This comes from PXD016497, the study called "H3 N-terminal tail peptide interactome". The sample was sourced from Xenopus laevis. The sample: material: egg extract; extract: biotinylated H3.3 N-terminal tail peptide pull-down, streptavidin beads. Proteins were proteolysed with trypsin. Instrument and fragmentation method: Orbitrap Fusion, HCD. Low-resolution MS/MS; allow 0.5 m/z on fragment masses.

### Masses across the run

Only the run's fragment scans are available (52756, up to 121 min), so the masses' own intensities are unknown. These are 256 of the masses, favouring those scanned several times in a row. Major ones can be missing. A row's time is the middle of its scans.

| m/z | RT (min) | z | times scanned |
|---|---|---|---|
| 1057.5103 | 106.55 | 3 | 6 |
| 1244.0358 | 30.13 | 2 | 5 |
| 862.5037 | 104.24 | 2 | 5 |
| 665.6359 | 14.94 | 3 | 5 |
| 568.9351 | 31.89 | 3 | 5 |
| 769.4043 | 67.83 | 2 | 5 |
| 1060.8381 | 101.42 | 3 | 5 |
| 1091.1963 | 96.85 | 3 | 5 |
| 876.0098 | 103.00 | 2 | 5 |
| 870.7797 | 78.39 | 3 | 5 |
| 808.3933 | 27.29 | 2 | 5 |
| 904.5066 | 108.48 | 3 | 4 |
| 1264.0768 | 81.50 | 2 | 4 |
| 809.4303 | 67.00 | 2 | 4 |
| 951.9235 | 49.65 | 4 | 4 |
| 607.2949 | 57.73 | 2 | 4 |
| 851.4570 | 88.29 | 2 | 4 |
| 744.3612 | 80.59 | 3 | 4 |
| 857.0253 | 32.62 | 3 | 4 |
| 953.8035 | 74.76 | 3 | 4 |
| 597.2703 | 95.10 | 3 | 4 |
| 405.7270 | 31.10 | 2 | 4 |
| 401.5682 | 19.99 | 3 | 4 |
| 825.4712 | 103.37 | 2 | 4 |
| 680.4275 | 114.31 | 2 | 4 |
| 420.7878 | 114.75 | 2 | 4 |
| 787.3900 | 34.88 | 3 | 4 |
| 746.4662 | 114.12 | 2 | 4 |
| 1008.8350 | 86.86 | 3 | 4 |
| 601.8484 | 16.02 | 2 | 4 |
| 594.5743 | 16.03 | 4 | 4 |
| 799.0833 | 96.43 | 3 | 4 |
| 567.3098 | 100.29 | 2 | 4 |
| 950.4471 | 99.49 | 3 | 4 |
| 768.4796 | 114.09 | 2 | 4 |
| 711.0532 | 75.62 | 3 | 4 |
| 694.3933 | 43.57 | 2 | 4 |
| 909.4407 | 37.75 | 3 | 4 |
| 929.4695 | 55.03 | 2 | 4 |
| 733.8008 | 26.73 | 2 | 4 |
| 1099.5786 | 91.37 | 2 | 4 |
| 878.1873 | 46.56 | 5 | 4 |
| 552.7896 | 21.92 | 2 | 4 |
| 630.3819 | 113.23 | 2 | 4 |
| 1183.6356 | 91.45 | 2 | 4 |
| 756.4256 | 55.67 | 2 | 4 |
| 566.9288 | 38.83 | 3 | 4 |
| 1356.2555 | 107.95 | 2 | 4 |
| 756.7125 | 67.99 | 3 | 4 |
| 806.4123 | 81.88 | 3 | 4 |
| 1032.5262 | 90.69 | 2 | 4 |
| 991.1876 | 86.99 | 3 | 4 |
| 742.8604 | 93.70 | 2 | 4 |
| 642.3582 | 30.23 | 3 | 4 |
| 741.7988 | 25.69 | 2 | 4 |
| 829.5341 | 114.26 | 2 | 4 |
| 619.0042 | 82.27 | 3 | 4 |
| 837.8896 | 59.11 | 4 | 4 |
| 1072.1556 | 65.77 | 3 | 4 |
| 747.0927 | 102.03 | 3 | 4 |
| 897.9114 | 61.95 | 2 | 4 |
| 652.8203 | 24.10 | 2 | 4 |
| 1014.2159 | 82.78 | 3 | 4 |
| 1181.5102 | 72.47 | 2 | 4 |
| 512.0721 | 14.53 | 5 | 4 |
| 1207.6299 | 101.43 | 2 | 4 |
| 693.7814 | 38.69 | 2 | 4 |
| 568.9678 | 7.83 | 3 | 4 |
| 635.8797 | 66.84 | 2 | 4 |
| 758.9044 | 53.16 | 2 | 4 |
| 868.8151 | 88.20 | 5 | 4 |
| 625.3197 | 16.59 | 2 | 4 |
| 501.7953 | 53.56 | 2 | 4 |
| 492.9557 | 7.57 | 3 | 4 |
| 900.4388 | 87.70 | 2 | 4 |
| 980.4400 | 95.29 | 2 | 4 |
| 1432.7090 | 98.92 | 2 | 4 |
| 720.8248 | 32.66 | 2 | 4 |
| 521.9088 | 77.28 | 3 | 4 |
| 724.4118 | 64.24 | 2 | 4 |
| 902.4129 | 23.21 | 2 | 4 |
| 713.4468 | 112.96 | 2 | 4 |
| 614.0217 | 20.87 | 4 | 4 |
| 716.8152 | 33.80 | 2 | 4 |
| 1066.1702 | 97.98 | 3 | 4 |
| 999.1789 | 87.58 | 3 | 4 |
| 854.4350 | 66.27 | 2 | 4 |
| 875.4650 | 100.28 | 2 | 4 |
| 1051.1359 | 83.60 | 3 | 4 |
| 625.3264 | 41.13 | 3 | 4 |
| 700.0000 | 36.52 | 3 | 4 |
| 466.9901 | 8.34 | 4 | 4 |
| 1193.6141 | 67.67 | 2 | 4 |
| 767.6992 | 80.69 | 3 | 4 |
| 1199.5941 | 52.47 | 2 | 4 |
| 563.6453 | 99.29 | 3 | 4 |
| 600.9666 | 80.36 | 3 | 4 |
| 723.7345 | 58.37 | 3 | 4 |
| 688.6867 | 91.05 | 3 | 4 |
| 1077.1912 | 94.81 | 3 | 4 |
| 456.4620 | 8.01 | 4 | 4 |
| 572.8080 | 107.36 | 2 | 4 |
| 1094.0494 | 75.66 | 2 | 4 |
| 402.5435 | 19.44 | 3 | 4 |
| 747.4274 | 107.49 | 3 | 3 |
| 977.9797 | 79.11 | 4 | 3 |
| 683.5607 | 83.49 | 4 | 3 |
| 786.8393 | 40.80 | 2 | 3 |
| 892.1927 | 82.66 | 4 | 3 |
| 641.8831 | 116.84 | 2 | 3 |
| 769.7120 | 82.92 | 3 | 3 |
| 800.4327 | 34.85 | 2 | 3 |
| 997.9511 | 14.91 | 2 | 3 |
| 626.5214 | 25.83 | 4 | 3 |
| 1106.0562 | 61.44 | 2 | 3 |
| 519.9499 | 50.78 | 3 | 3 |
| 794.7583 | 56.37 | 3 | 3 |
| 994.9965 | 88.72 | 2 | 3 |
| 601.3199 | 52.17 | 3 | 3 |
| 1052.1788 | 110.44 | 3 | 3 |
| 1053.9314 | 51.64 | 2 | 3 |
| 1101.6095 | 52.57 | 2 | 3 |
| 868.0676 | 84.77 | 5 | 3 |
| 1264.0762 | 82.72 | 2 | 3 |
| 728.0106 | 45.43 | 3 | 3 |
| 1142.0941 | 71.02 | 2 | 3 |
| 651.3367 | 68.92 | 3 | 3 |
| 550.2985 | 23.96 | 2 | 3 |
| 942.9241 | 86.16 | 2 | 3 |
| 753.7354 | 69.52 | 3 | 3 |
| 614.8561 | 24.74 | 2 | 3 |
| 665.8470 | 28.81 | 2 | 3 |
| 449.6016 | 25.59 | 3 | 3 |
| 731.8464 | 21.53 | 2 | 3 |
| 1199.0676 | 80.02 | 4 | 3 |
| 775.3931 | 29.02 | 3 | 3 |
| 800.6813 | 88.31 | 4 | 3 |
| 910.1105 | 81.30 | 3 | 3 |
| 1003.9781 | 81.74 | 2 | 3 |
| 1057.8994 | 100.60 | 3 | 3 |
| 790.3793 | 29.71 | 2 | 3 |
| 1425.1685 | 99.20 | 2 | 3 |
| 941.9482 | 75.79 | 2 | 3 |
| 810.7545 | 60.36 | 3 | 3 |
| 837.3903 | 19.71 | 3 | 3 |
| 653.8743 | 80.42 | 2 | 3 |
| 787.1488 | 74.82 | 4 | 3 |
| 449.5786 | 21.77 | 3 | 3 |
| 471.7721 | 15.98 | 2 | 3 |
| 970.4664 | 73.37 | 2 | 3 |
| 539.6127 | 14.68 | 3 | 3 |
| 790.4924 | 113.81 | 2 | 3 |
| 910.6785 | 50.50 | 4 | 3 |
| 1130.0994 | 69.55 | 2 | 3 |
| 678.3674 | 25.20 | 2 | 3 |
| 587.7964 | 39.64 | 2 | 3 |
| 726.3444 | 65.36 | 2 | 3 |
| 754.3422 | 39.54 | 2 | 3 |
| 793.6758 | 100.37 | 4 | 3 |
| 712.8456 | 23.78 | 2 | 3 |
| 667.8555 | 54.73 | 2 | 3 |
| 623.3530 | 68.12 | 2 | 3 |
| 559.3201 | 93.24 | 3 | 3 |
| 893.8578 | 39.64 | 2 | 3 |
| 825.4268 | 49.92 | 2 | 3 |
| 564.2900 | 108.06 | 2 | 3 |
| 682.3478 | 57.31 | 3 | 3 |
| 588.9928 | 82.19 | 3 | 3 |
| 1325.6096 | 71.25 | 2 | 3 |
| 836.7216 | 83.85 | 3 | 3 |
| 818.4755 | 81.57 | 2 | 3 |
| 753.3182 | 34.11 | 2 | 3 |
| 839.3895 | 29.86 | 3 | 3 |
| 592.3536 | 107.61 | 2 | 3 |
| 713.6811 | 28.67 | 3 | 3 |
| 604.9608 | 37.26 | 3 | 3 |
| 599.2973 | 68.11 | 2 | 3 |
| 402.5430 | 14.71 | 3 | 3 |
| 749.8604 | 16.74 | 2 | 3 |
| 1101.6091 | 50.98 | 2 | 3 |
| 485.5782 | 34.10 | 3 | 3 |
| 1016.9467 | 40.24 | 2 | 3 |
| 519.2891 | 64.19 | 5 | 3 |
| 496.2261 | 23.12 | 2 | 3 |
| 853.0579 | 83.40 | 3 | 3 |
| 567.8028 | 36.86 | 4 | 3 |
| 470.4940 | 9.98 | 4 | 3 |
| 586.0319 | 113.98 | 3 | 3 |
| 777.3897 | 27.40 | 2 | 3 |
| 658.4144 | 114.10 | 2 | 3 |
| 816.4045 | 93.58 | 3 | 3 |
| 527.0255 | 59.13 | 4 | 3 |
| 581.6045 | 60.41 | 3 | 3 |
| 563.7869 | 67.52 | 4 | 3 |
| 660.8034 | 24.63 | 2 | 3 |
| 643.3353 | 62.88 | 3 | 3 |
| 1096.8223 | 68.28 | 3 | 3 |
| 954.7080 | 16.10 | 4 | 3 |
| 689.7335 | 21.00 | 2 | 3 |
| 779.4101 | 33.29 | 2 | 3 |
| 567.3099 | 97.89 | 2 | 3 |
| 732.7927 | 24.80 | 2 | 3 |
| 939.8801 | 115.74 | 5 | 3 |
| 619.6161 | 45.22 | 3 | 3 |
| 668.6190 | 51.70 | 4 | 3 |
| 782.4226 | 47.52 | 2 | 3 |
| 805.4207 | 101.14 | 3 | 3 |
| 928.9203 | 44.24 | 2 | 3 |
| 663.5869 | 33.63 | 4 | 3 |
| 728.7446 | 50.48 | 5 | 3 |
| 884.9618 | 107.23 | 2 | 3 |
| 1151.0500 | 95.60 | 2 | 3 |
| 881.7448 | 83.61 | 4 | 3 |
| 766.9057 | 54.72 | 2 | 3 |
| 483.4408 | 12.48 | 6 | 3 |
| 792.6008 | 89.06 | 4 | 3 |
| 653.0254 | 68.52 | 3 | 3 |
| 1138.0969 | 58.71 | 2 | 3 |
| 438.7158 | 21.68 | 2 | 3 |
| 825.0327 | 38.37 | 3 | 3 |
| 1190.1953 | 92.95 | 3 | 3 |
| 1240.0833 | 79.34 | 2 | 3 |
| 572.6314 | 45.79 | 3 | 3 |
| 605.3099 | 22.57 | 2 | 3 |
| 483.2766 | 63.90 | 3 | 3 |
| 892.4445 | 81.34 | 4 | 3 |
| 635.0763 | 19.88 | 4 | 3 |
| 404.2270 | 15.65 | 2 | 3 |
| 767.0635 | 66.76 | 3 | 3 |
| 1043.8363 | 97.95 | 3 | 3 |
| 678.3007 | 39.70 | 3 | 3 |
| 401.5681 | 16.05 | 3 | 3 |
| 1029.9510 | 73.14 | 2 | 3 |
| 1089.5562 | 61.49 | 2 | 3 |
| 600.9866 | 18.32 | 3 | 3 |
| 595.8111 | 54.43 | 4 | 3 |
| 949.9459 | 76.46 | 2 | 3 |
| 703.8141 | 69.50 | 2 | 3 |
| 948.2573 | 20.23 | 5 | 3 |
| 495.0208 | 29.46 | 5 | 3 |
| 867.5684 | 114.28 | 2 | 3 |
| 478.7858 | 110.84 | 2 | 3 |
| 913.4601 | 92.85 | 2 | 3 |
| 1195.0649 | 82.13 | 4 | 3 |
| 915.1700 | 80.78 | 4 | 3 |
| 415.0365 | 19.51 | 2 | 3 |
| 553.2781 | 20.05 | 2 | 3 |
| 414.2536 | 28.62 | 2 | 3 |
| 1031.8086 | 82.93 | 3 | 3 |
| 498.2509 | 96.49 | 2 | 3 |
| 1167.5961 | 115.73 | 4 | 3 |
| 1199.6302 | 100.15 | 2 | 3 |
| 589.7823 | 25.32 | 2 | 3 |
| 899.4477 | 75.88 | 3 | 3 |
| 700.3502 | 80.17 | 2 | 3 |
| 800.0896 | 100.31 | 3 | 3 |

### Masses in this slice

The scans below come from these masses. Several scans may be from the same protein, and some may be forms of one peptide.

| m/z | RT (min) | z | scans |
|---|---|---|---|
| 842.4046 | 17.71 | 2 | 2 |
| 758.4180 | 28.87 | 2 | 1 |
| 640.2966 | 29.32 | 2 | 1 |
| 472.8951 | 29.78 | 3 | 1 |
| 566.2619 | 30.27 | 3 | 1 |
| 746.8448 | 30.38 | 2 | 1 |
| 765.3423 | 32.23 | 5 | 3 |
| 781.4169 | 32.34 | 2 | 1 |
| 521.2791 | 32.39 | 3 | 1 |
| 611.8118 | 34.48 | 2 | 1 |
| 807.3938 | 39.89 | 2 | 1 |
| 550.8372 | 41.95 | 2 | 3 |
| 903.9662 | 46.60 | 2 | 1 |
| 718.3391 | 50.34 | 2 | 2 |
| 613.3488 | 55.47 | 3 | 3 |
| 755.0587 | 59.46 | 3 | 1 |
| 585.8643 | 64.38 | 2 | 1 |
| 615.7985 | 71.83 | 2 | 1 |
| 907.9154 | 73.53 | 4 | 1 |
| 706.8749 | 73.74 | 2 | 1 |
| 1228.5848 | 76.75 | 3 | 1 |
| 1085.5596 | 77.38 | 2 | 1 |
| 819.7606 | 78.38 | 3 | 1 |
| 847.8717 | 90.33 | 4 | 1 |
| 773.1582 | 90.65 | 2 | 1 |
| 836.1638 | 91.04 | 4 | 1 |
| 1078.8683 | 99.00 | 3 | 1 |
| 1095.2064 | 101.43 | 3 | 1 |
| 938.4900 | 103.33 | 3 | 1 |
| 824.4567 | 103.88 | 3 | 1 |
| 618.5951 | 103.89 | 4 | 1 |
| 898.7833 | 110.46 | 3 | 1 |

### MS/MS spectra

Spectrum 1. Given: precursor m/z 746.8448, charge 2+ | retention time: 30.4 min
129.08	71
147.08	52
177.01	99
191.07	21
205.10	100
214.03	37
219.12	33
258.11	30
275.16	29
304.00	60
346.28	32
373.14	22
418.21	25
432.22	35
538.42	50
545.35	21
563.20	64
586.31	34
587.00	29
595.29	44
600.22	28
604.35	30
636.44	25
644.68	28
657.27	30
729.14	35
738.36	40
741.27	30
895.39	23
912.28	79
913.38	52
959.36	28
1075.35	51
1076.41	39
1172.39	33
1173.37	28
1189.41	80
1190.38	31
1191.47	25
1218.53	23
Proposed peptides: {"GFVNYGNHEEAQK": 0.99}
Protein: Embryonic polyadenylate-binding protein A (epabp-a, Q98SP8) (or a close relative)
Assignments:
147.08 y1
275.16 y2
346.28 y3
604.35 y5
741.27 y6
912.28 y8
1075.35 y9
538.42 y9²⁺
1189.41 y10
595.29 y10²⁺
644.68 y11²⁺
205.10 b2
304.00 b3
418.21 b4
1218.53 b11
129.08 y1-H2O
258.11 y2-NH3
895.39 y8-NH3
563.20 b5-H2O
177.01 a2
913.38 y8 M+1
1076.41 y9 M+1
1190.38 y10 M+1

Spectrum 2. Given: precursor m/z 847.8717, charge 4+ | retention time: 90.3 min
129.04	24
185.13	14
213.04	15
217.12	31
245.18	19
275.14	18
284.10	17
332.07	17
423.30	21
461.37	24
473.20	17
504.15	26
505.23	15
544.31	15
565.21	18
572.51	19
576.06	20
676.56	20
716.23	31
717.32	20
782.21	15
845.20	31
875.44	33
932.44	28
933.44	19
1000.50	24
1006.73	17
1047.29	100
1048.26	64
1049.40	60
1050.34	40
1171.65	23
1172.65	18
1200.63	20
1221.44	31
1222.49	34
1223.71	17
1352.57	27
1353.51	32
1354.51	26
Proposed peptides: {"MRSEPDESDPFSFDGPEIM(ox)GCT(-h2o)GCLIDWKK": 0.15, "MRSEPDESDPFSFD(-h2o)GPEIM(ox)GCTGCLIDWKK": 0.10, "MRSEPDESDPFS(-h2o)FDGPEIM(ox)GCTGCLIDWKK": 0.05, "anything else": 0.70}
The site of the modification is ambiguous.
Protein: Nucleosome assembly protein 1-like 1-A (nap1l1-a, Q4U0Y4) (or a close relative), if the peptide is right
Assignments, assuming the first:
275.14 y2
461.37 y3
576.06 y4
1352.57 y12
1171.65 y21²⁺
504.15 b4
716.23 b6
845.20 b7
423.30 b7²⁺
1047.29 b9
129.04 y1-H2O
932.44 y17²⁺ or b8
1048.26 b9 M+1

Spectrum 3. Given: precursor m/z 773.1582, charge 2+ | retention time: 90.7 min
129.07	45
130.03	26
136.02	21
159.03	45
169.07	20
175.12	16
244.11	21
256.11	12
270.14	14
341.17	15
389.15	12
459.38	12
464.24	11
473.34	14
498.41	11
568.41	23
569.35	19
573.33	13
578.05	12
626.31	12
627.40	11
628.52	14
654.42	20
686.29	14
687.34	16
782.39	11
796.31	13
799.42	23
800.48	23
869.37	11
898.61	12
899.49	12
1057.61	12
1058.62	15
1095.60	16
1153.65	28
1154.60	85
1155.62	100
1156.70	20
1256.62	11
Proposed peptides: no confident match

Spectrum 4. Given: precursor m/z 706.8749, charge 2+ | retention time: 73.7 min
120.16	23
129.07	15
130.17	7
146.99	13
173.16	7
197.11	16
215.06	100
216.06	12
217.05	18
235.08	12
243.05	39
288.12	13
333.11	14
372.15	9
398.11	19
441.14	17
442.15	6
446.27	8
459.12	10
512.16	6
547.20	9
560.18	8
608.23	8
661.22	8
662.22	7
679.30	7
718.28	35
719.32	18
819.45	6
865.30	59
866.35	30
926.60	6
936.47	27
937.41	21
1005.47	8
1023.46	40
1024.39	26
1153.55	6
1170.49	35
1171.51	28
Proposed peptides: {"EIFSAFGNTLSVK": 0.99}
Protein: Embryonic polyadenylate-binding protein A (epabp-a, Q98SP8) (or a close relative)
Assignments:
146.99 y1
333.11 y3
446.27 y4
547.20 y5
661.22 y6
718.28 y7
865.30 y8
936.47 y9
1023.46 y10
512.16 y10²⁺
1170.49 y11
243.05 b2
129.07 y1-H2O
1005.47 y10-H2O
1153.55 y11-NH3
372.15 b3-H2O
459.12 b4-H2O
215.06 a2
120.16 imm. F
719.32 y7 M+1
1024.39 y10 M+1
1171.51 y11 M+1

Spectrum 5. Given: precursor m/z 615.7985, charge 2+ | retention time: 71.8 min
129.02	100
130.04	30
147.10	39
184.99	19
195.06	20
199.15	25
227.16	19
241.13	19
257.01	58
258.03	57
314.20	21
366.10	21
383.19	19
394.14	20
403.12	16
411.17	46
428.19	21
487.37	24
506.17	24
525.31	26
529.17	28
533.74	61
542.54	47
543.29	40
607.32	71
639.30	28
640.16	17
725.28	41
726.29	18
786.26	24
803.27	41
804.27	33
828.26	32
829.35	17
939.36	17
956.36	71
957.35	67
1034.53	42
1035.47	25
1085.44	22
Proposed peptides: {"KGQNPAECKQQ": 0.99}
Protein: Nucleosome assembly protein 1-like 1-A (nap1l1-a, Q4U0Y4)
Assignments:
147.10 y1
403.12 y3
506.17 y4
803.27 y7
314.20 b3
428.19 b4
525.31 b5
725.28 b7
828.26 b8
956.36 b9
129.02 y1-H2O
257.01 y2-H2O
786.26 y7-NH3
1085.44 y10-NH3
411.17 b4-NH3
939.36 b9-NH3
726.29 b7 M+1
829.35 b8 M+1

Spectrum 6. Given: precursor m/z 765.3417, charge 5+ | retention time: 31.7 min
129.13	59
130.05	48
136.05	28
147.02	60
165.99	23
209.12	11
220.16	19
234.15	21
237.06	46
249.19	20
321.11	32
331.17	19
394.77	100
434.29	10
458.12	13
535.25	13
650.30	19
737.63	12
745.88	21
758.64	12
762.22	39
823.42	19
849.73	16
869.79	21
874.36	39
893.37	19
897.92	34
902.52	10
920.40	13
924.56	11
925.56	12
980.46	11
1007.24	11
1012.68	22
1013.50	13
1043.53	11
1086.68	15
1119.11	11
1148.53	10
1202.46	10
Proposed peptides: no confident match

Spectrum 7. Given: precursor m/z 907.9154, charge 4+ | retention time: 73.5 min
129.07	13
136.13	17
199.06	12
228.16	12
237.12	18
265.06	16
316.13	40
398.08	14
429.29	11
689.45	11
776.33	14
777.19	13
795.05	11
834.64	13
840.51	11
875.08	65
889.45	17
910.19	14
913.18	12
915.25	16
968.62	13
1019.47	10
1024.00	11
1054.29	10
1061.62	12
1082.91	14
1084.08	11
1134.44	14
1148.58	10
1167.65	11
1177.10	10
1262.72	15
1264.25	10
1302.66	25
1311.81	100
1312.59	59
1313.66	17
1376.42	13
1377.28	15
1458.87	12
Proposed peptides: {"SDIINATYEPTEEECEWKVEEEDISGDLKEK": 0.90}
Protein: Nucleosome assembly protein 1-like 1-A (nap1l1-a, Q4U0Y4)
Assignments:
689.45 y6
776.33 y7
889.45 y8
1262.72 y11
1019.47 y17²⁺
1311.81 y22²⁺
875.08 y22³⁺
1376.42 y23²⁺
316.13 b3
429.29 b4
913.18 b16²⁺
129.07 y1-H2O
1302.66 y22-H2O²⁺
136.13 imm. Y

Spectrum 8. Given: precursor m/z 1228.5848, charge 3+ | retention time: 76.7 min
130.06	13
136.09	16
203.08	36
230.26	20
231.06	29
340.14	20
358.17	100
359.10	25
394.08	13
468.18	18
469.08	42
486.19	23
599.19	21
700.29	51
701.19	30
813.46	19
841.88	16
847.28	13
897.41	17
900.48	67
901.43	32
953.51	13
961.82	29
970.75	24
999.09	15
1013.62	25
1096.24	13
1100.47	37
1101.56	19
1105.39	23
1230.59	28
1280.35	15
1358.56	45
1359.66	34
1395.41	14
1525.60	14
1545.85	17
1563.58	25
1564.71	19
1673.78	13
Proposed peptides: {"TEYGGSSVNTERENWTQATDVEESLSITLQPNK": 0.90}
Protein: Uncharacterized protein (XELAEV_18044446mg, A0A974H3D2)
Assignments:
358.17 y3
486.19 y4
599.19 y5
700.29 y6
813.46 y7
900.48 y8
1013.62 y9
1100.47 y10
1358.56 y12
1673.78 y15
1280.35 y22²⁺
1395.41 y24²⁺
231.06 b2
394.08 b3
970.75 b17²⁺
130.06 y1-NH3
340.14 y3-H2O
468.18 y4-H2O
203.08 a2
961.82 b17-NH3²⁺ or b17-H2O²⁺
1105.39 b20-NH3²⁺ or b20-H2O²⁺
136.09 imm. Y
359.10 y3 M+1
701.19 y6 M+1
901.43 y8 M+1
1101.56 y10 M+1
1359.66 y12 M+1

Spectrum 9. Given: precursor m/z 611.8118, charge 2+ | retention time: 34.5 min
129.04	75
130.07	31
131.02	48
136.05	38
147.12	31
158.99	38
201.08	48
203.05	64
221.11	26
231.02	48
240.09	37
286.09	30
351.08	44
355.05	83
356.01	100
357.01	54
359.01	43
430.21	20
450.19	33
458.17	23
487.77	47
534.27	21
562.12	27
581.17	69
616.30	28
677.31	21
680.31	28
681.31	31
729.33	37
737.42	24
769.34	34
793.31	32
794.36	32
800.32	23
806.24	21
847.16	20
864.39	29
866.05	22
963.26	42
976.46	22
Proposed peptides: {"TEQALVMVM(ox)GK": 0.99}
Protein: Profilin (MGC64293, Q7ZY51)
Assignments:
147.12 y1
351.08 y3
450.19 y4
581.17 y5
680.31 y6
793.31 y7
864.39 y8
231.02 b2
359.01 b3
430.21 b4
129.04 y1-H2O
203.05 a2

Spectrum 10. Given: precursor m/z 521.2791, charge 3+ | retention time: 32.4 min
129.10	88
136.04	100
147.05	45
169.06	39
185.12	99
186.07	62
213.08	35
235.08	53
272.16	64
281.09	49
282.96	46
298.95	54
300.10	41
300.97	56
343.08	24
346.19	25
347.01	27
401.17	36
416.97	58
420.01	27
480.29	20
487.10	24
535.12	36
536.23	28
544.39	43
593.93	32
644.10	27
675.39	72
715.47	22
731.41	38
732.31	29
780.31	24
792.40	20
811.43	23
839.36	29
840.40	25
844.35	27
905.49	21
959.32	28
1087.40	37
Proposed peptides: {"VLYVQDSLKDEPR": 0.99}
Protein: Prolyl endopeptidase (XELAEV_18029315mg, A0A974CRV8)
Assignments:
272.16 y2
401.17 y3
644.10 y5
844.35 y7
959.32 y8
480.29 y8²⁺
1087.40 y9
544.39 y9²⁺
593.93 y10²⁺
675.39 y11²⁺
213.08 b2
185.12 a2
136.04 imm. Y

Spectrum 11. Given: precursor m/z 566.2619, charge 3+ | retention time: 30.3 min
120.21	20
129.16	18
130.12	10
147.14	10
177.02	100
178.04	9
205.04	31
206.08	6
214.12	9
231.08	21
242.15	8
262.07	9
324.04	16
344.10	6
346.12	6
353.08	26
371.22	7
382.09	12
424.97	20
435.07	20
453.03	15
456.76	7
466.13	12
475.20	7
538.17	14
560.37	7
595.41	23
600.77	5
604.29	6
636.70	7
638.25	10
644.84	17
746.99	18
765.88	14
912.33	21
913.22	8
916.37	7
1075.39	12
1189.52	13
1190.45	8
Compared with scan 1, the neutral mass is about 204.09 Da heavier. Shared peaks include that scan's b2, y1, y3, y8, y9, y10, y10²⁺ and y11²⁺.
Proposed peptides: {"GFGFVNYGNHEEAQK": 0.99}
Protein: Embryonic polyadenylate-binding protein A (epabp-a, Q98SP8) (or a close relative)
Assignments:
147.14 y1
346.12 y3
475.20 y4
371.22 y6²⁺
912.33 y8
456.76 y8²⁺
1075.39 y9
1189.52 y10
595.41 y10²⁺
644.84 y11²⁺
746.99 y13²⁺
205.04 b2
262.07 b3
177.02 a2
538.17 y9²⁺ or b10-H2O²⁺
560.37 precursor-H2O³⁺
120.21 imm. F
913.22 y8 M+1
1190.45 y10 M+1

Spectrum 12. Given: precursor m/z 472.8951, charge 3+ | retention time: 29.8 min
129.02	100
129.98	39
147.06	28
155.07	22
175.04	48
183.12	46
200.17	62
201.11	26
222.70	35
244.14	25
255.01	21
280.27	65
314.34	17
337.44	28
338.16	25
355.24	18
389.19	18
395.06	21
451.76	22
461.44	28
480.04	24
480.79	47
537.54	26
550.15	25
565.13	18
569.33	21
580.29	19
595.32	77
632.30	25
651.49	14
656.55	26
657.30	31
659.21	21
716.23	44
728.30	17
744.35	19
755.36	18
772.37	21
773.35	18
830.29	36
Proposed peptides: {"NLDDGIDDDRLR": 0.99}
Protein: Embryonic polyadenylate-binding protein A (epabp-a, Q98SP8) (or a close relative)
Assignments:
175.04 y1
222.70 y3²⁺
280.27 y4²⁺
395.06 y6²⁺
451.76 y7²⁺
595.32 y10²⁺
565.13 b10²⁺
772.37 y6-NH3
200.17 a2

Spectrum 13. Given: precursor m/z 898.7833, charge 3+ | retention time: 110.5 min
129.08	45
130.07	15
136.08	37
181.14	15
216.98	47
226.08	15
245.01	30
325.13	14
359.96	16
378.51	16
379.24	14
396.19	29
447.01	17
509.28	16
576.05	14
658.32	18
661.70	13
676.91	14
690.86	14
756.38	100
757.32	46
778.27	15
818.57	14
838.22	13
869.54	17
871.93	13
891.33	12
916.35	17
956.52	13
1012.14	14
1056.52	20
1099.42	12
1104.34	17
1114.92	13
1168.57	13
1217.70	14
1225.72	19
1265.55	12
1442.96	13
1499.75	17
Proposed peptides: {"DEDSETFSFHPSVISFLPGGLAITK": 0.99}
Protein: Uncharacterized protein (XELAEV_18044446mg, A0A974H3D2)
Assignments:
181.14 y3²⁺
756.38 y8
869.54 y9
658.32 y13²⁺
1499.75 y15
1168.57 y22²⁺
1225.72 y23²⁺
245.01 b2
359.96 b3
447.01 b4
576.05 b5
129.08 y1-H2O
1265.55 b24-H2O²⁺
216.98 a2
757.32 y8 M+1

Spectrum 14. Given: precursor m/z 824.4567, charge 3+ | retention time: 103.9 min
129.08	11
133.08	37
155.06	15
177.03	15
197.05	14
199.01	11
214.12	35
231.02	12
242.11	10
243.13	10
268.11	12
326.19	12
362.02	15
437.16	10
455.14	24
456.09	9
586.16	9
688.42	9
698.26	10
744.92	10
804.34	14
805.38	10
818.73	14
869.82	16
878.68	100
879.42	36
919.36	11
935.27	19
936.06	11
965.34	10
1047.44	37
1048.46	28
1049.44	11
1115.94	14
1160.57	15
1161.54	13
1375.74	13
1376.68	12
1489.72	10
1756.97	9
Proposed peptides: {"QITEMLPGILSQLGADSLTSLRK": 0.90}
Protein: Transcription factor BTF3 homolog 4 (btf3l4, Q4KLF5)
Assignments:
804.34 y7
919.36 y8
1047.44 y10
1160.57 y11
1375.74 y13
688.42 y13²⁺
744.92 y14²⁺
878.68 y17²⁺
935.27 y18²⁺
1115.94 y21²⁺
242.11 b2
129.08 y1-H2O
326.19 b3-NH3
455.14 b4-NH3
698.26 b6-H2O
965.34 b9-H2O
214.12 a2
818.73 precursor-H2O³⁺
456.09 b4-NH3 M+1
1048.46 y10 M+1
1161.54 y11 M+1
1376.68 y13 M+1

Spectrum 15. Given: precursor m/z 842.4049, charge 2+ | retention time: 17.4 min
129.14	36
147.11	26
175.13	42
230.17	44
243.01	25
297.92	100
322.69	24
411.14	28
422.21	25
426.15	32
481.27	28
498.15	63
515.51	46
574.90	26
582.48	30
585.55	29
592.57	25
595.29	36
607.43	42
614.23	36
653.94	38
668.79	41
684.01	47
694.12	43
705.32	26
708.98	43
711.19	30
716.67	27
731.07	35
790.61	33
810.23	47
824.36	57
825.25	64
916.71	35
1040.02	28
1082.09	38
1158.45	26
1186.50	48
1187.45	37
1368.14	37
Proposed peptides: {"TKNPNGPTYNVSIC(triox)K": 0.90}
Protein: Profilin (MGC64293, Q7ZY51)
Assignments:
147.11 y1
297.92 y2
411.14 y3
498.15 y4
711.19 y6
230.17 b2
810.23 b8
1186.50 b11
481.27 y4-NH3
595.29 b6-NH3
1158.45 a11
1187.45 b11 M+1

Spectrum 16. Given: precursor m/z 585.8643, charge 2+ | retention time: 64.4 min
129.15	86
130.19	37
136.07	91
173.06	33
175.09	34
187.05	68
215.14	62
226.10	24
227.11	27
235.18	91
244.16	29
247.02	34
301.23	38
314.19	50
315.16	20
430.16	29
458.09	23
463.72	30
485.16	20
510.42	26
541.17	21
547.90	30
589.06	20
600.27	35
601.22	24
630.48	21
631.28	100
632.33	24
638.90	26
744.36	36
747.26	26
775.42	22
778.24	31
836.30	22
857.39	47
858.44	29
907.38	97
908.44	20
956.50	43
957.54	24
Proposed peptides: {"TLVLIGVSGVGR": 0.90}
Protein: 55 kDa erythrocyte membrane protein (XELAEV_18022353mg, A0A974HN48)
Assignments:
175.09 y1
631.28 y7
744.36 y8
857.39 y9
956.50 y10
215.14 b2
314.19 b3
458.09 y5-NH3
187.05 a2
632.33 y7 M+1
858.44 y9 M+1
957.54 y10 M+1

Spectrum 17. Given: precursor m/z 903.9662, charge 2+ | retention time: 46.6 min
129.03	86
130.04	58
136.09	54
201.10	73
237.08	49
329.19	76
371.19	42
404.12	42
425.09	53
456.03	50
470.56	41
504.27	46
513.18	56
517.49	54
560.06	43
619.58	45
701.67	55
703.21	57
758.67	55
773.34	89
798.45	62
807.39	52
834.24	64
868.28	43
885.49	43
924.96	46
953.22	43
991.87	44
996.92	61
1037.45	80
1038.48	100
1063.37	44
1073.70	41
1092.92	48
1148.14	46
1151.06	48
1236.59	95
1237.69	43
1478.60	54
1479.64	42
Proposed peptides: {"SLQLEAQTYQQIQEK": 0.99}
Protein: RBR-type E3 ubiquitin transferase (arih2.L, Q68F65)
Assignments:
404.12 y3
517.49 y4
773.34 y6
1037.45 y8
1236.59 y10
1478.60 y12
201.10 b2
329.19 b3
129.03 y1-H2O
136.09 imm. Y
1237.69 y10 M+1
1479.64 y12 M+1

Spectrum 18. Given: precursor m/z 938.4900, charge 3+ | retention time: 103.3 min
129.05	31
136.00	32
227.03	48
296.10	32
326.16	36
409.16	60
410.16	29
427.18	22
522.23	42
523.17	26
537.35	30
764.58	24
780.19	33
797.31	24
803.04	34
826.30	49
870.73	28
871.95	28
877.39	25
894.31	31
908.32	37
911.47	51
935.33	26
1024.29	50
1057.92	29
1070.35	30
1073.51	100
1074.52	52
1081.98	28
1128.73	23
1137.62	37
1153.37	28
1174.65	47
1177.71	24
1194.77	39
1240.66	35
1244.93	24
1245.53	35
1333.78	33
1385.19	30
Proposed peptides: {"(ac)-ALVTLQVSSLDVGSNITPVQDDEKSR": 0.90}
Protein: Protein phosphatase Slingshot homolog (ssh, Q6IVY4)
Assignments:
877.39 y7
1073.51 y9
537.35 y9²⁺
1174.65 y10
1137.62 y21²⁺
1244.93 y23²⁺
227.03 b2
326.16 b3
427.18 b4
870.73 b17²⁺
1128.73 y21-H2O²⁺
409.16 b4-H2O
522.23 b5-H2O
1024.29 y19²⁺ or b20-H2O²⁺
1081.98 b21-H2O²⁺ or b21-NH3²⁺
1074.52 y9 M+1

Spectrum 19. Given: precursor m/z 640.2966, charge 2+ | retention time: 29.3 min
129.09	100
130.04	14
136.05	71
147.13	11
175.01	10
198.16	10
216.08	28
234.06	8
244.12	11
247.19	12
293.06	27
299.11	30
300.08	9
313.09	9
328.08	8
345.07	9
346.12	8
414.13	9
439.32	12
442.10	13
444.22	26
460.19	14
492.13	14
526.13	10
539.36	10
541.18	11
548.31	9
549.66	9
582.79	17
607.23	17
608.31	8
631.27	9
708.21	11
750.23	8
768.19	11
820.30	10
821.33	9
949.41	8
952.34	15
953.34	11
Proposed peptides: {"DSKEFFSKEY": 0.99}
Protein: Peroxiredoxin-2 (XELAEV_18019080mg, A0A974HUI4)
Assignments:
439.32 y3
526.13 y4
820.30 y6
949.41 y7
539.36 y8²⁺
582.79 y9²⁺
460.19 b4
607.23 b5
293.06 y2-H2O
328.08 y5-H2O²⁺
313.09 b3-H2O
442.10 b4-H2O
952.34 b8-NH3
175.01 a2
631.27 precursor-H2O²⁺
136.05 imm. Y
608.31 b5 M+1
953.34 b8-NH3 M+1

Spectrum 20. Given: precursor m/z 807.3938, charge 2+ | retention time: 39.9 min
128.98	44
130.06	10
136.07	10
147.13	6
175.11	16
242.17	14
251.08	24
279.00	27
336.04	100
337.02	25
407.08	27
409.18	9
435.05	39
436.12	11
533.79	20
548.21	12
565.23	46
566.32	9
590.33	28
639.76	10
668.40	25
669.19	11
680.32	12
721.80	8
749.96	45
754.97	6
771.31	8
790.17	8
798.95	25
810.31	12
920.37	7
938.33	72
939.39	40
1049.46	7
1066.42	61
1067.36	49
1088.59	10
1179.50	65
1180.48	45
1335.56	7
Proposed peptides: {"DYGVLKEEDGVAYR": 0.99}
Protein: Peroxiredoxin-2 (XELAEV_18019080mg, A0A974HUI4)
Assignments:
175.11 y1
409.18 y3
565.23 y5
680.32 y6
938.33 y8
1066.42 y9
533.79 y9²⁺
1179.50 y10
590.33 y10²⁺
639.76 y11²⁺
1335.56 y12
668.40 y12²⁺
749.96 y13²⁺
279.00 b2
336.04 b3
435.05 b4
548.21 b5
920.37 y8-H2O
251.08 a2
407.08 a4
136.07 imm. Y
436.12 b4 M+1
566.32 y5 M+1
939.39 y8 M+1
1067.36 y9 M+1
1180.48 y10 M+1

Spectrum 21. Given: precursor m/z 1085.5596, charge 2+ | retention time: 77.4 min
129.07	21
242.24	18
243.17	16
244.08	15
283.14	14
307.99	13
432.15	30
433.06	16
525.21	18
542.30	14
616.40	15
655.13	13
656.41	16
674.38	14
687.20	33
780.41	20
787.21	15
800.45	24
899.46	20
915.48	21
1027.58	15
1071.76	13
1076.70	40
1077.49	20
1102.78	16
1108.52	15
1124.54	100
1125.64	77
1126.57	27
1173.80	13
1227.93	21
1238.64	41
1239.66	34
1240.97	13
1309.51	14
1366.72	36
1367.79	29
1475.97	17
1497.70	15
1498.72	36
Proposed peptides: {"QLTAQMMQNPQVLAALQER": 0.99}
Protein: Nucleosome assembly protein 1-like 1-A (nap1l1-a, Q4U0Y4) (or a close relative)
Assignments:
432.15 y3
616.40 y5
687.20 y6
800.45 y7
899.46 y8
1027.58 y9
1124.54 y10
1238.64 y11
1366.72 y12
1497.70 y13
242.24 b2
542.30 b5
525.21 b5-NH3
655.13 b6-H2O
787.21 b7-NH3
915.48 b8-NH3
1076.70 precursor-H2O²⁺
1125.64 y10 M+1
1239.66 y11 M+1
1367.79 y12 M+1

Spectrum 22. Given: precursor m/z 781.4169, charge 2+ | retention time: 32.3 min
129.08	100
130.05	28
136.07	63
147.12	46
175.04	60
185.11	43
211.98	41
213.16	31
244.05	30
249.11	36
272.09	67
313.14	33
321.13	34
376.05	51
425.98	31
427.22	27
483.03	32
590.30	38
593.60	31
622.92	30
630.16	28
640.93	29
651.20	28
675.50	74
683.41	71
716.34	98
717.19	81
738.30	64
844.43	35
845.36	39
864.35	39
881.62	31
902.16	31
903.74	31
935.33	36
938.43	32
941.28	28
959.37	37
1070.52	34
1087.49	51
The same neutral mass as scan 10, at another charge and at about the same time. The peaks in common include that scan's y2, y7, y8, y9 and y11²⁺.
Proposed peptides: {"VLYVQDSLKDEPR": 0.99}
Protein: Prolyl endopeptidase (XELAEV_18029315mg, A0A974CRV8)
Assignments:
175.04 y1
272.09 y2
844.43 y7
959.37 y8
1087.49 y9
675.50 y11²⁺
376.05 b3
941.28 y8-H2O
185.11 a2
136.07 imm. Y

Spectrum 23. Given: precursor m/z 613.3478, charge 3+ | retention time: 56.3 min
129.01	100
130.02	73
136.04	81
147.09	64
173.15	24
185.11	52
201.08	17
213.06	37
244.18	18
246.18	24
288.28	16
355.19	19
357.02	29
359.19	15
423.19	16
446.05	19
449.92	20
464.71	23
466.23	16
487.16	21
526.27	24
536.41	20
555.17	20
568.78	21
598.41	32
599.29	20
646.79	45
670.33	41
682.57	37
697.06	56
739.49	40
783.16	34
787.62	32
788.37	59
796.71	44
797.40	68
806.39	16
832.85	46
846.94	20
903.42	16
Proposed peptides: {"RLREIFSAFGNTLSVK": 0.75, "anything else": 0.25}
Protein: Embryonic polyadenylate-binding protein A (epabp-a, Q98SP8), if the peptide is right
Assignments:
147.09 y1
246.18 y2
446.05 y4
555.17 b4
487.16 b8²⁺
646.79 b11²⁺
697.06 b12²⁺
796.71 b14²⁺
846.94 b15²⁺
129.01 a1 or y1-H2O

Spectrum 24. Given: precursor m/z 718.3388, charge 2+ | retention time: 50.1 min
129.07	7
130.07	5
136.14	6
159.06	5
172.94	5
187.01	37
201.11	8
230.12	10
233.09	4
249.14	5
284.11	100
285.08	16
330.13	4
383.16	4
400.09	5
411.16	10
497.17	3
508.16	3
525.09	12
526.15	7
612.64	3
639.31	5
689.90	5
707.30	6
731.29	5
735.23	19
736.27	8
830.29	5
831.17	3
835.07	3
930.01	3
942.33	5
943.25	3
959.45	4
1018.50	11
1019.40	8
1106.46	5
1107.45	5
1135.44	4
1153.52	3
Proposed peptides: {"NDSTPPTDNPLPPA": 0.90}
Protein: Uncharacterized protein (XELAEV_18044446mg, A0A974H3D2)
Assignments:
187.01 y2
284.11 y3
1018.50 y10
230.12 b2
942.33 b9
400.09 b4-H2O
497.17 b5-H2O
1135.44 b11-NH3
943.25 b9 M+1
1019.40 y10 M+1

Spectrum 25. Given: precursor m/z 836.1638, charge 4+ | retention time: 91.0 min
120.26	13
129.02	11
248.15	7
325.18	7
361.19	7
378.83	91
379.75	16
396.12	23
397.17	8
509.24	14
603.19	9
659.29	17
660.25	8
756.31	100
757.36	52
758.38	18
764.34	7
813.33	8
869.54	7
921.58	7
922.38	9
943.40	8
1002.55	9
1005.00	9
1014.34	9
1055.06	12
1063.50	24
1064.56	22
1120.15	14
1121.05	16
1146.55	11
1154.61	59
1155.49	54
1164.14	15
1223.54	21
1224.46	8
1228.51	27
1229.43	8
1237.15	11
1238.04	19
Compared with scan 13, this peptide measures about 647.30 Da heavier. Recurring here: that scan's y8 and y9. Shifted by that mass: scan 13's b5 to 1223.54 (b11 here).
Proposed peptides: {"SGNFNKDEDSETFSFHPSVISFLPGGLAITK": 0.90}
Protein: Uncharacterized protein (XELAEV_18044446mg, A0A974H3D2)
Assignments:
248.15 y2
361.19 y3
659.29 y7
756.31 y8
378.83 y8²⁺
869.54 y9
1223.54 b11
921.58 b16²⁺
1014.34 b18²⁺
1063.50 b19²⁺
1120.15 b20²⁺
1237.15 b22²⁺
129.02 y1-H2O
1005.00 b18-H2O²⁺
1154.61 b21-H2O²⁺
1228.51 b22-NH3²⁺ or b22-H2O²⁺
660.25 y7 M+1
757.36 y8 M+1
1224.46 b11 M+1

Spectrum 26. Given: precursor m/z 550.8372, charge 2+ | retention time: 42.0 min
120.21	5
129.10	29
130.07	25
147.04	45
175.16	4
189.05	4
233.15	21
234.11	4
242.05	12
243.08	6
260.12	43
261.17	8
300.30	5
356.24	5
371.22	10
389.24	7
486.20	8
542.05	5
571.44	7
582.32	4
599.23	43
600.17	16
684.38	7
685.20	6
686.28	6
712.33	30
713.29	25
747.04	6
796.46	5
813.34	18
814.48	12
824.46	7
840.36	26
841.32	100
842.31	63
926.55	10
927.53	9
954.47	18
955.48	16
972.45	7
Proposed peptides: {"KMNKPLKNK": 0.90}
Protein: SH2 domain-containing protein (XELAEV_18042762mg, A0A974H6E7)
Assignments:
147.04 y1
389.24 y3
841.32 y7
972.45 y8
260.12 b2
712.33 b6
840.36 b7
954.47 b8
129.10 y1-H2O
371.22 y3-H2O
824.46 y7-NH3
242.05 b2-H2O
356.24 b3-H2O
684.38 a6
926.55 a8
599.23 y5 or b5
842.31 y7 M+1

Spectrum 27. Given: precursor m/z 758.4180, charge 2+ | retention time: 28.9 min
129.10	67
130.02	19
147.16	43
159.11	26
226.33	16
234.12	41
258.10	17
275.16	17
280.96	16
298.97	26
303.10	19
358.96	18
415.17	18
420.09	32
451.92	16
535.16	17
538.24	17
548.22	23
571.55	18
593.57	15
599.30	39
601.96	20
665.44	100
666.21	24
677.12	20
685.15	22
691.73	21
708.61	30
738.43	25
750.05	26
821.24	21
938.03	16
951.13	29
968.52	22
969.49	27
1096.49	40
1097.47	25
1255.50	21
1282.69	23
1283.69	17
Proposed peptides: {"RQQVILTEQWSK": 0.99}
Protein: Dehydrogenase/reductase (SDR family) member 12 (XELAEV_18013669mg, A0A974DQB8)
Assignments:
147.16 y1
234.12 y2
420.09 y3
548.22 y4
738.43 b6
968.52 b8
1096.49 b9
1282.69 b10
129.10 a1
159.11 imm. W
1097.47 b9 M+1
1283.69 b10 M+1

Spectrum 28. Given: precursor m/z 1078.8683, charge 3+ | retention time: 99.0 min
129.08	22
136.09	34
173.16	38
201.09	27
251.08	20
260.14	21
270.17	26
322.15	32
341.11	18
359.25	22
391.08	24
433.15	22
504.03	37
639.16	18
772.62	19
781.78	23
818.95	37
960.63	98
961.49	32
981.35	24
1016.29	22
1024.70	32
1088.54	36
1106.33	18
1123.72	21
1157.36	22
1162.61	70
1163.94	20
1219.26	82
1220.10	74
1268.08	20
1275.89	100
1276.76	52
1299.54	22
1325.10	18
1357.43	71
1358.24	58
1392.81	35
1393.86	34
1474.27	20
Proposed peptides: {"SLSYAYINFQQPADAERALDTMNFEVIK": 0.90}
Protein: Embryonic polyadenylate-binding protein A (epabp-a, Q98SP8)
Assignments:
359.25 y3
981.35 y8
818.95 y14²⁺
960.63 y17²⁺
1024.70 y18²⁺
1088.54 y19²⁺
1219.26 y21²⁺
1275.89 y22²⁺
1357.43 y23²⁺
1392.81 y24²⁺
1474.27 y25²⁺
201.09 b2
129.08 y1-H2O
341.11 y3-H2O
270.17 b3-H2O
433.15 b4-H2O
173.16 a2
260.14 y2 or a3
136.09 imm. Y

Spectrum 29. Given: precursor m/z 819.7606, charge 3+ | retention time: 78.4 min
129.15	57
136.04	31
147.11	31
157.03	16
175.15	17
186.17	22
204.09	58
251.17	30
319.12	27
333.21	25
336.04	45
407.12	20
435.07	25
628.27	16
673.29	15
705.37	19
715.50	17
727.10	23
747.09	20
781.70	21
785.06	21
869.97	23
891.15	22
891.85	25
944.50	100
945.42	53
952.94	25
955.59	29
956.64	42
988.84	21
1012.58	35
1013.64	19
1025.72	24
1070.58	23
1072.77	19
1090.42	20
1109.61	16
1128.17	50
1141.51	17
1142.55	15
Compared with scan 20, the neutral mass is about 843.49 Da heavier. Recurring here: that scan's b3 and b4. Moved by the same mass, divided by the ion's charge: that scan's y9²⁺ to 955.59 (y17²⁺ here), y12²⁺ to 1090.42 (y20²⁺ here).
Proposed peptides: {"DYGVLKEEDGVAYRGLFIIDGK": 0.99}
Protein: Peroxiredoxin-2 (XELAEV_18019080mg, A0A974HUI4)
Assignments:
147.11 y1
204.09 y2
319.12 y3
705.37 y13²⁺
891.85 y16²⁺
955.59 y17²⁺
1090.42 y20²⁺
727.10 y20³⁺
781.70 y21³⁺
336.04 b3
435.07 b4
129.15 y1-H2O
186.17 y2-H2O
251.17 a2
407.12 a4
136.04 imm. Y

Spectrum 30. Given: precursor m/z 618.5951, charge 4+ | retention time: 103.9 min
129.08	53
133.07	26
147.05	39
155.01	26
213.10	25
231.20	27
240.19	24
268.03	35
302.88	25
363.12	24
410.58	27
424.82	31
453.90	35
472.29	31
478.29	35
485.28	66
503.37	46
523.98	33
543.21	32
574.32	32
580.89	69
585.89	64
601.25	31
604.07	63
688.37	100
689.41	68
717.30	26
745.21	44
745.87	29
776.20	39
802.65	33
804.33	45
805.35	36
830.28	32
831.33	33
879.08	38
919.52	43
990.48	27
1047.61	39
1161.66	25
The same neutral mass as scan 14, at another charge and at about the same time. Shared peaks include that scan's y7, y8, y10, y13²⁺ and y14²⁺.
Proposed peptides: {"QITEMLPGILSQLGADSLTSLRK": 0.99}
Protein: Transcription factor BTF3 homolog 4 (btf3l4, Q4KLF5)
Assignments:
147.05 y1
503.37 y4
604.07 y5
302.88 y5²⁺
717.30 y6
804.33 y7
919.52 y8
990.48 y9
1047.61 y10
580.89 y11²⁺
688.37 y13²⁺
745.21 y14²⁺
830.28 y16²⁺
472.29 b4
129.08 y1-H2O

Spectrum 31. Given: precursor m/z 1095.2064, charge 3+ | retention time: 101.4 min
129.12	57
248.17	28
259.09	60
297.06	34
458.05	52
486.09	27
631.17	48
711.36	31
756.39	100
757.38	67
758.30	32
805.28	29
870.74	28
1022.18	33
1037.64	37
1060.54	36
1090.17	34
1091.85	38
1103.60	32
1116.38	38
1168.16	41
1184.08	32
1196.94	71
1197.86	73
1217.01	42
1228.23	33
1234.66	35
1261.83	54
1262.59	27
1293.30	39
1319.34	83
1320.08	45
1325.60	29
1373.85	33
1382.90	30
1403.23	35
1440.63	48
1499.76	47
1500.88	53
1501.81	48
Proposed peptides: {"SGNFNQDEGSETFSFHPSVISFLPGGLAITK": 0.90}
Protein: a variant or close relative of Uncharacterized protein (XELAEV_18044446mg, A0A974H3D2)
Assignments:
248.17 y2
756.39 y8
1103.60 y11
1217.01 y12
1403.23 y14
1499.76 y15
1060.54 y20²⁺
1168.16 y22²⁺
1196.94 y23²⁺
1382.90 y26²⁺
259.09 b3
1500.88 b14
129.12 y1-H2O
1501.81 b14 M+1

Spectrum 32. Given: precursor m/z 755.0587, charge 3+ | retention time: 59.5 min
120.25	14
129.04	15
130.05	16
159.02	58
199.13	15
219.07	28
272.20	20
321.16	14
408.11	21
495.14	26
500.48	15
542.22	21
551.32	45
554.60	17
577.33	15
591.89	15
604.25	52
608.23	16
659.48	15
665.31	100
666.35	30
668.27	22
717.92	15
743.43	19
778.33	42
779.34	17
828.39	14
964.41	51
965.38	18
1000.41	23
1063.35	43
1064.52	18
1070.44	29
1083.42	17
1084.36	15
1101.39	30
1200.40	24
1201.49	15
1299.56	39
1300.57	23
Proposed peptides: no reliable match

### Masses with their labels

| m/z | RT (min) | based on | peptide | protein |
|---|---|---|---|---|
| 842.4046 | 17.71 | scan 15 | TKNPNGPTYNVSIC(triox)K | Profilin (Q7ZY51) |
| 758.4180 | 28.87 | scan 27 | RQQVILTEQWSK | Dehydrogenase/reductase (SDR family) member 12 (A0A974DQB8) |
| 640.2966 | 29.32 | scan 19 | DSKEFFSKEY | Peroxiredoxin-2 (A0A974HUI4) |
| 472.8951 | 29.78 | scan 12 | NLDDGIDDDRLR | epabp-a (or a close relative) |
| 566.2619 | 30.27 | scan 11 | GFGFVNYGNHEEAQK | epabp-a (or a close relative) |
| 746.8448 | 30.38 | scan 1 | GFVNYGNHEEAQK | epabp-a (or a close relative) |
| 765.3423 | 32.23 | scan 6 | not assigned | - |
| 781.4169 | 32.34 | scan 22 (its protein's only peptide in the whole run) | VLYVQDSLKDEPR | Prolyl endopeptidase (A0A974CRV8) (rests on one peptide) |
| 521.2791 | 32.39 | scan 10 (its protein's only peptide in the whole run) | VLYVQDSLKDEPR | Prolyl endopeptidase (A0A974CRV8) (rests on one peptide) |
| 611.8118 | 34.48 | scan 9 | TEQALVMVM(ox)GK | Profilin (Q7ZY51) |
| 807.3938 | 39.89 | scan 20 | DYGVLKEEDGVAYR | Peroxiredoxin-2 (A0A974HUI4) |
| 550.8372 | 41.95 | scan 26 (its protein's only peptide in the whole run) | KMNKPLKNK | SH2 domain-containing protein (A0A974H6E7) (rests on one peptide) |
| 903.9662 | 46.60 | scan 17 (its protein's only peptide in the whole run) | SLQLEAQTYQQIQEK | arih2.L (rests on one peptide) |
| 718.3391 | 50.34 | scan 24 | NDSTPPTDNPLPPA | Uncharacterized protein (A0A974H3D2) |
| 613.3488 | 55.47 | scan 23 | RLREIFSAFGNTLSVK (uncertain) | epabp-a, if the peptide is right |
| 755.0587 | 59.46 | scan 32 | not assigned | - |
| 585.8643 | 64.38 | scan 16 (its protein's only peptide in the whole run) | TLVLIGVSGVGR | 55 kDa erythrocyte membrane protein (A0A974HN48) (rests on one peptide) |
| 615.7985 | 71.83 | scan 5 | KGQNPAECKQQ | nap1l1-a |
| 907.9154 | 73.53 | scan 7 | SDIINATYEPTEEECEWKVEEEDISGDLKEK | nap1l1-a |
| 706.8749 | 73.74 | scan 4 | EIFSAFGNTLSVK | epabp-a (or a close relative) |
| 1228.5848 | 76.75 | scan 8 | TEYGGSSVNTERENWTQATDVEESLSITLQPNK | Uncharacterized protein (A0A974H3D2) |
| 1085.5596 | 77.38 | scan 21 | QLTAQMMQNPQVLAALQER | nap1l1-a (or a close relative) |
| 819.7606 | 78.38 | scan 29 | DYGVLKEEDGVAYRGLFIIDGK | Peroxiredoxin-2 (A0A974HUI4) |
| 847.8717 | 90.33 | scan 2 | MRSEPDESDPFSFDGPEIM(ox)GCT(-h2o)GCLIDWKK (only a guess) | nap1l1-a (or a close relative), if the peptide is right |
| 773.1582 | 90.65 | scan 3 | not assigned | - |
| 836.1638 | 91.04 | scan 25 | SGNFNKDEDSETFSFHPSVISFLPGGLAITK | Uncharacterized protein (A0A974H3D2) |
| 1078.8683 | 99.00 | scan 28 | SLSYAYINFQQPADAERALDTMNFEVIK | epabp-a |
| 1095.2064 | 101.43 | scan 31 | SGNFNQDEGSETFSFHPSVISFLPGGLAITK | a variant or close relative of Uncharacterized protein (A0A974H3D2) |
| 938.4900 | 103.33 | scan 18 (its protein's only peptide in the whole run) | (ac)-ALVTLQVSSLDVGSNITPVQDDEKSR | ssh (rests on one peptide) |
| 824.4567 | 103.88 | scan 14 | QITEMLPGILSQLGADSLTSLRK | btf3l4 |
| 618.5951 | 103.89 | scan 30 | QITEMLPGILSQLGADSLTSLRK | btf3l4 |
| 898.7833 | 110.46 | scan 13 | DEDSETFSFHPSVISFLPGGLAITK | Uncharacterized protein (A0A974H3D2) |

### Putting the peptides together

- Scans 1, 4, 11, 12 and 28: 5 peptides of Embryonic polyadenylate-binding protein A (epabp-a, Q98SP8). These scans cover residues 51-78, 209-221, 232-246 and 300-311 of its 629 residues. 4 of the peptides could also come from a close relative. Scan 23 may belong here too.
- Scans 5, 7 and 21: 3 peptides of Nucleosome assembly protein 1-like 1-A (nap1l1-a, Q4U0Y4). These scans cover residues 38-56, 119-149 and 382-392 of its 392 residues. 1 of the peptides could also come from a close relative. Scan 2 may belong here too.
- Scans 8, 13, 24, 25 and 31: 5 peptides of Uncharacterized protein (XELAEV_18044446mg, A0A974H3D2) or of its close relatives.
- Scans 9 and 15: 2 peptides of Profilin (MGC64293, Q7ZY51). These scans cover residues 109-134 of its 158 residues.
- Scans 19, 20 and 29: 3 peptides of Peroxiredoxin-2 (XELAEV_18019080mg, A0A974HUI4). These scans cover residues 118-139 and 193-202 of its 202 residues.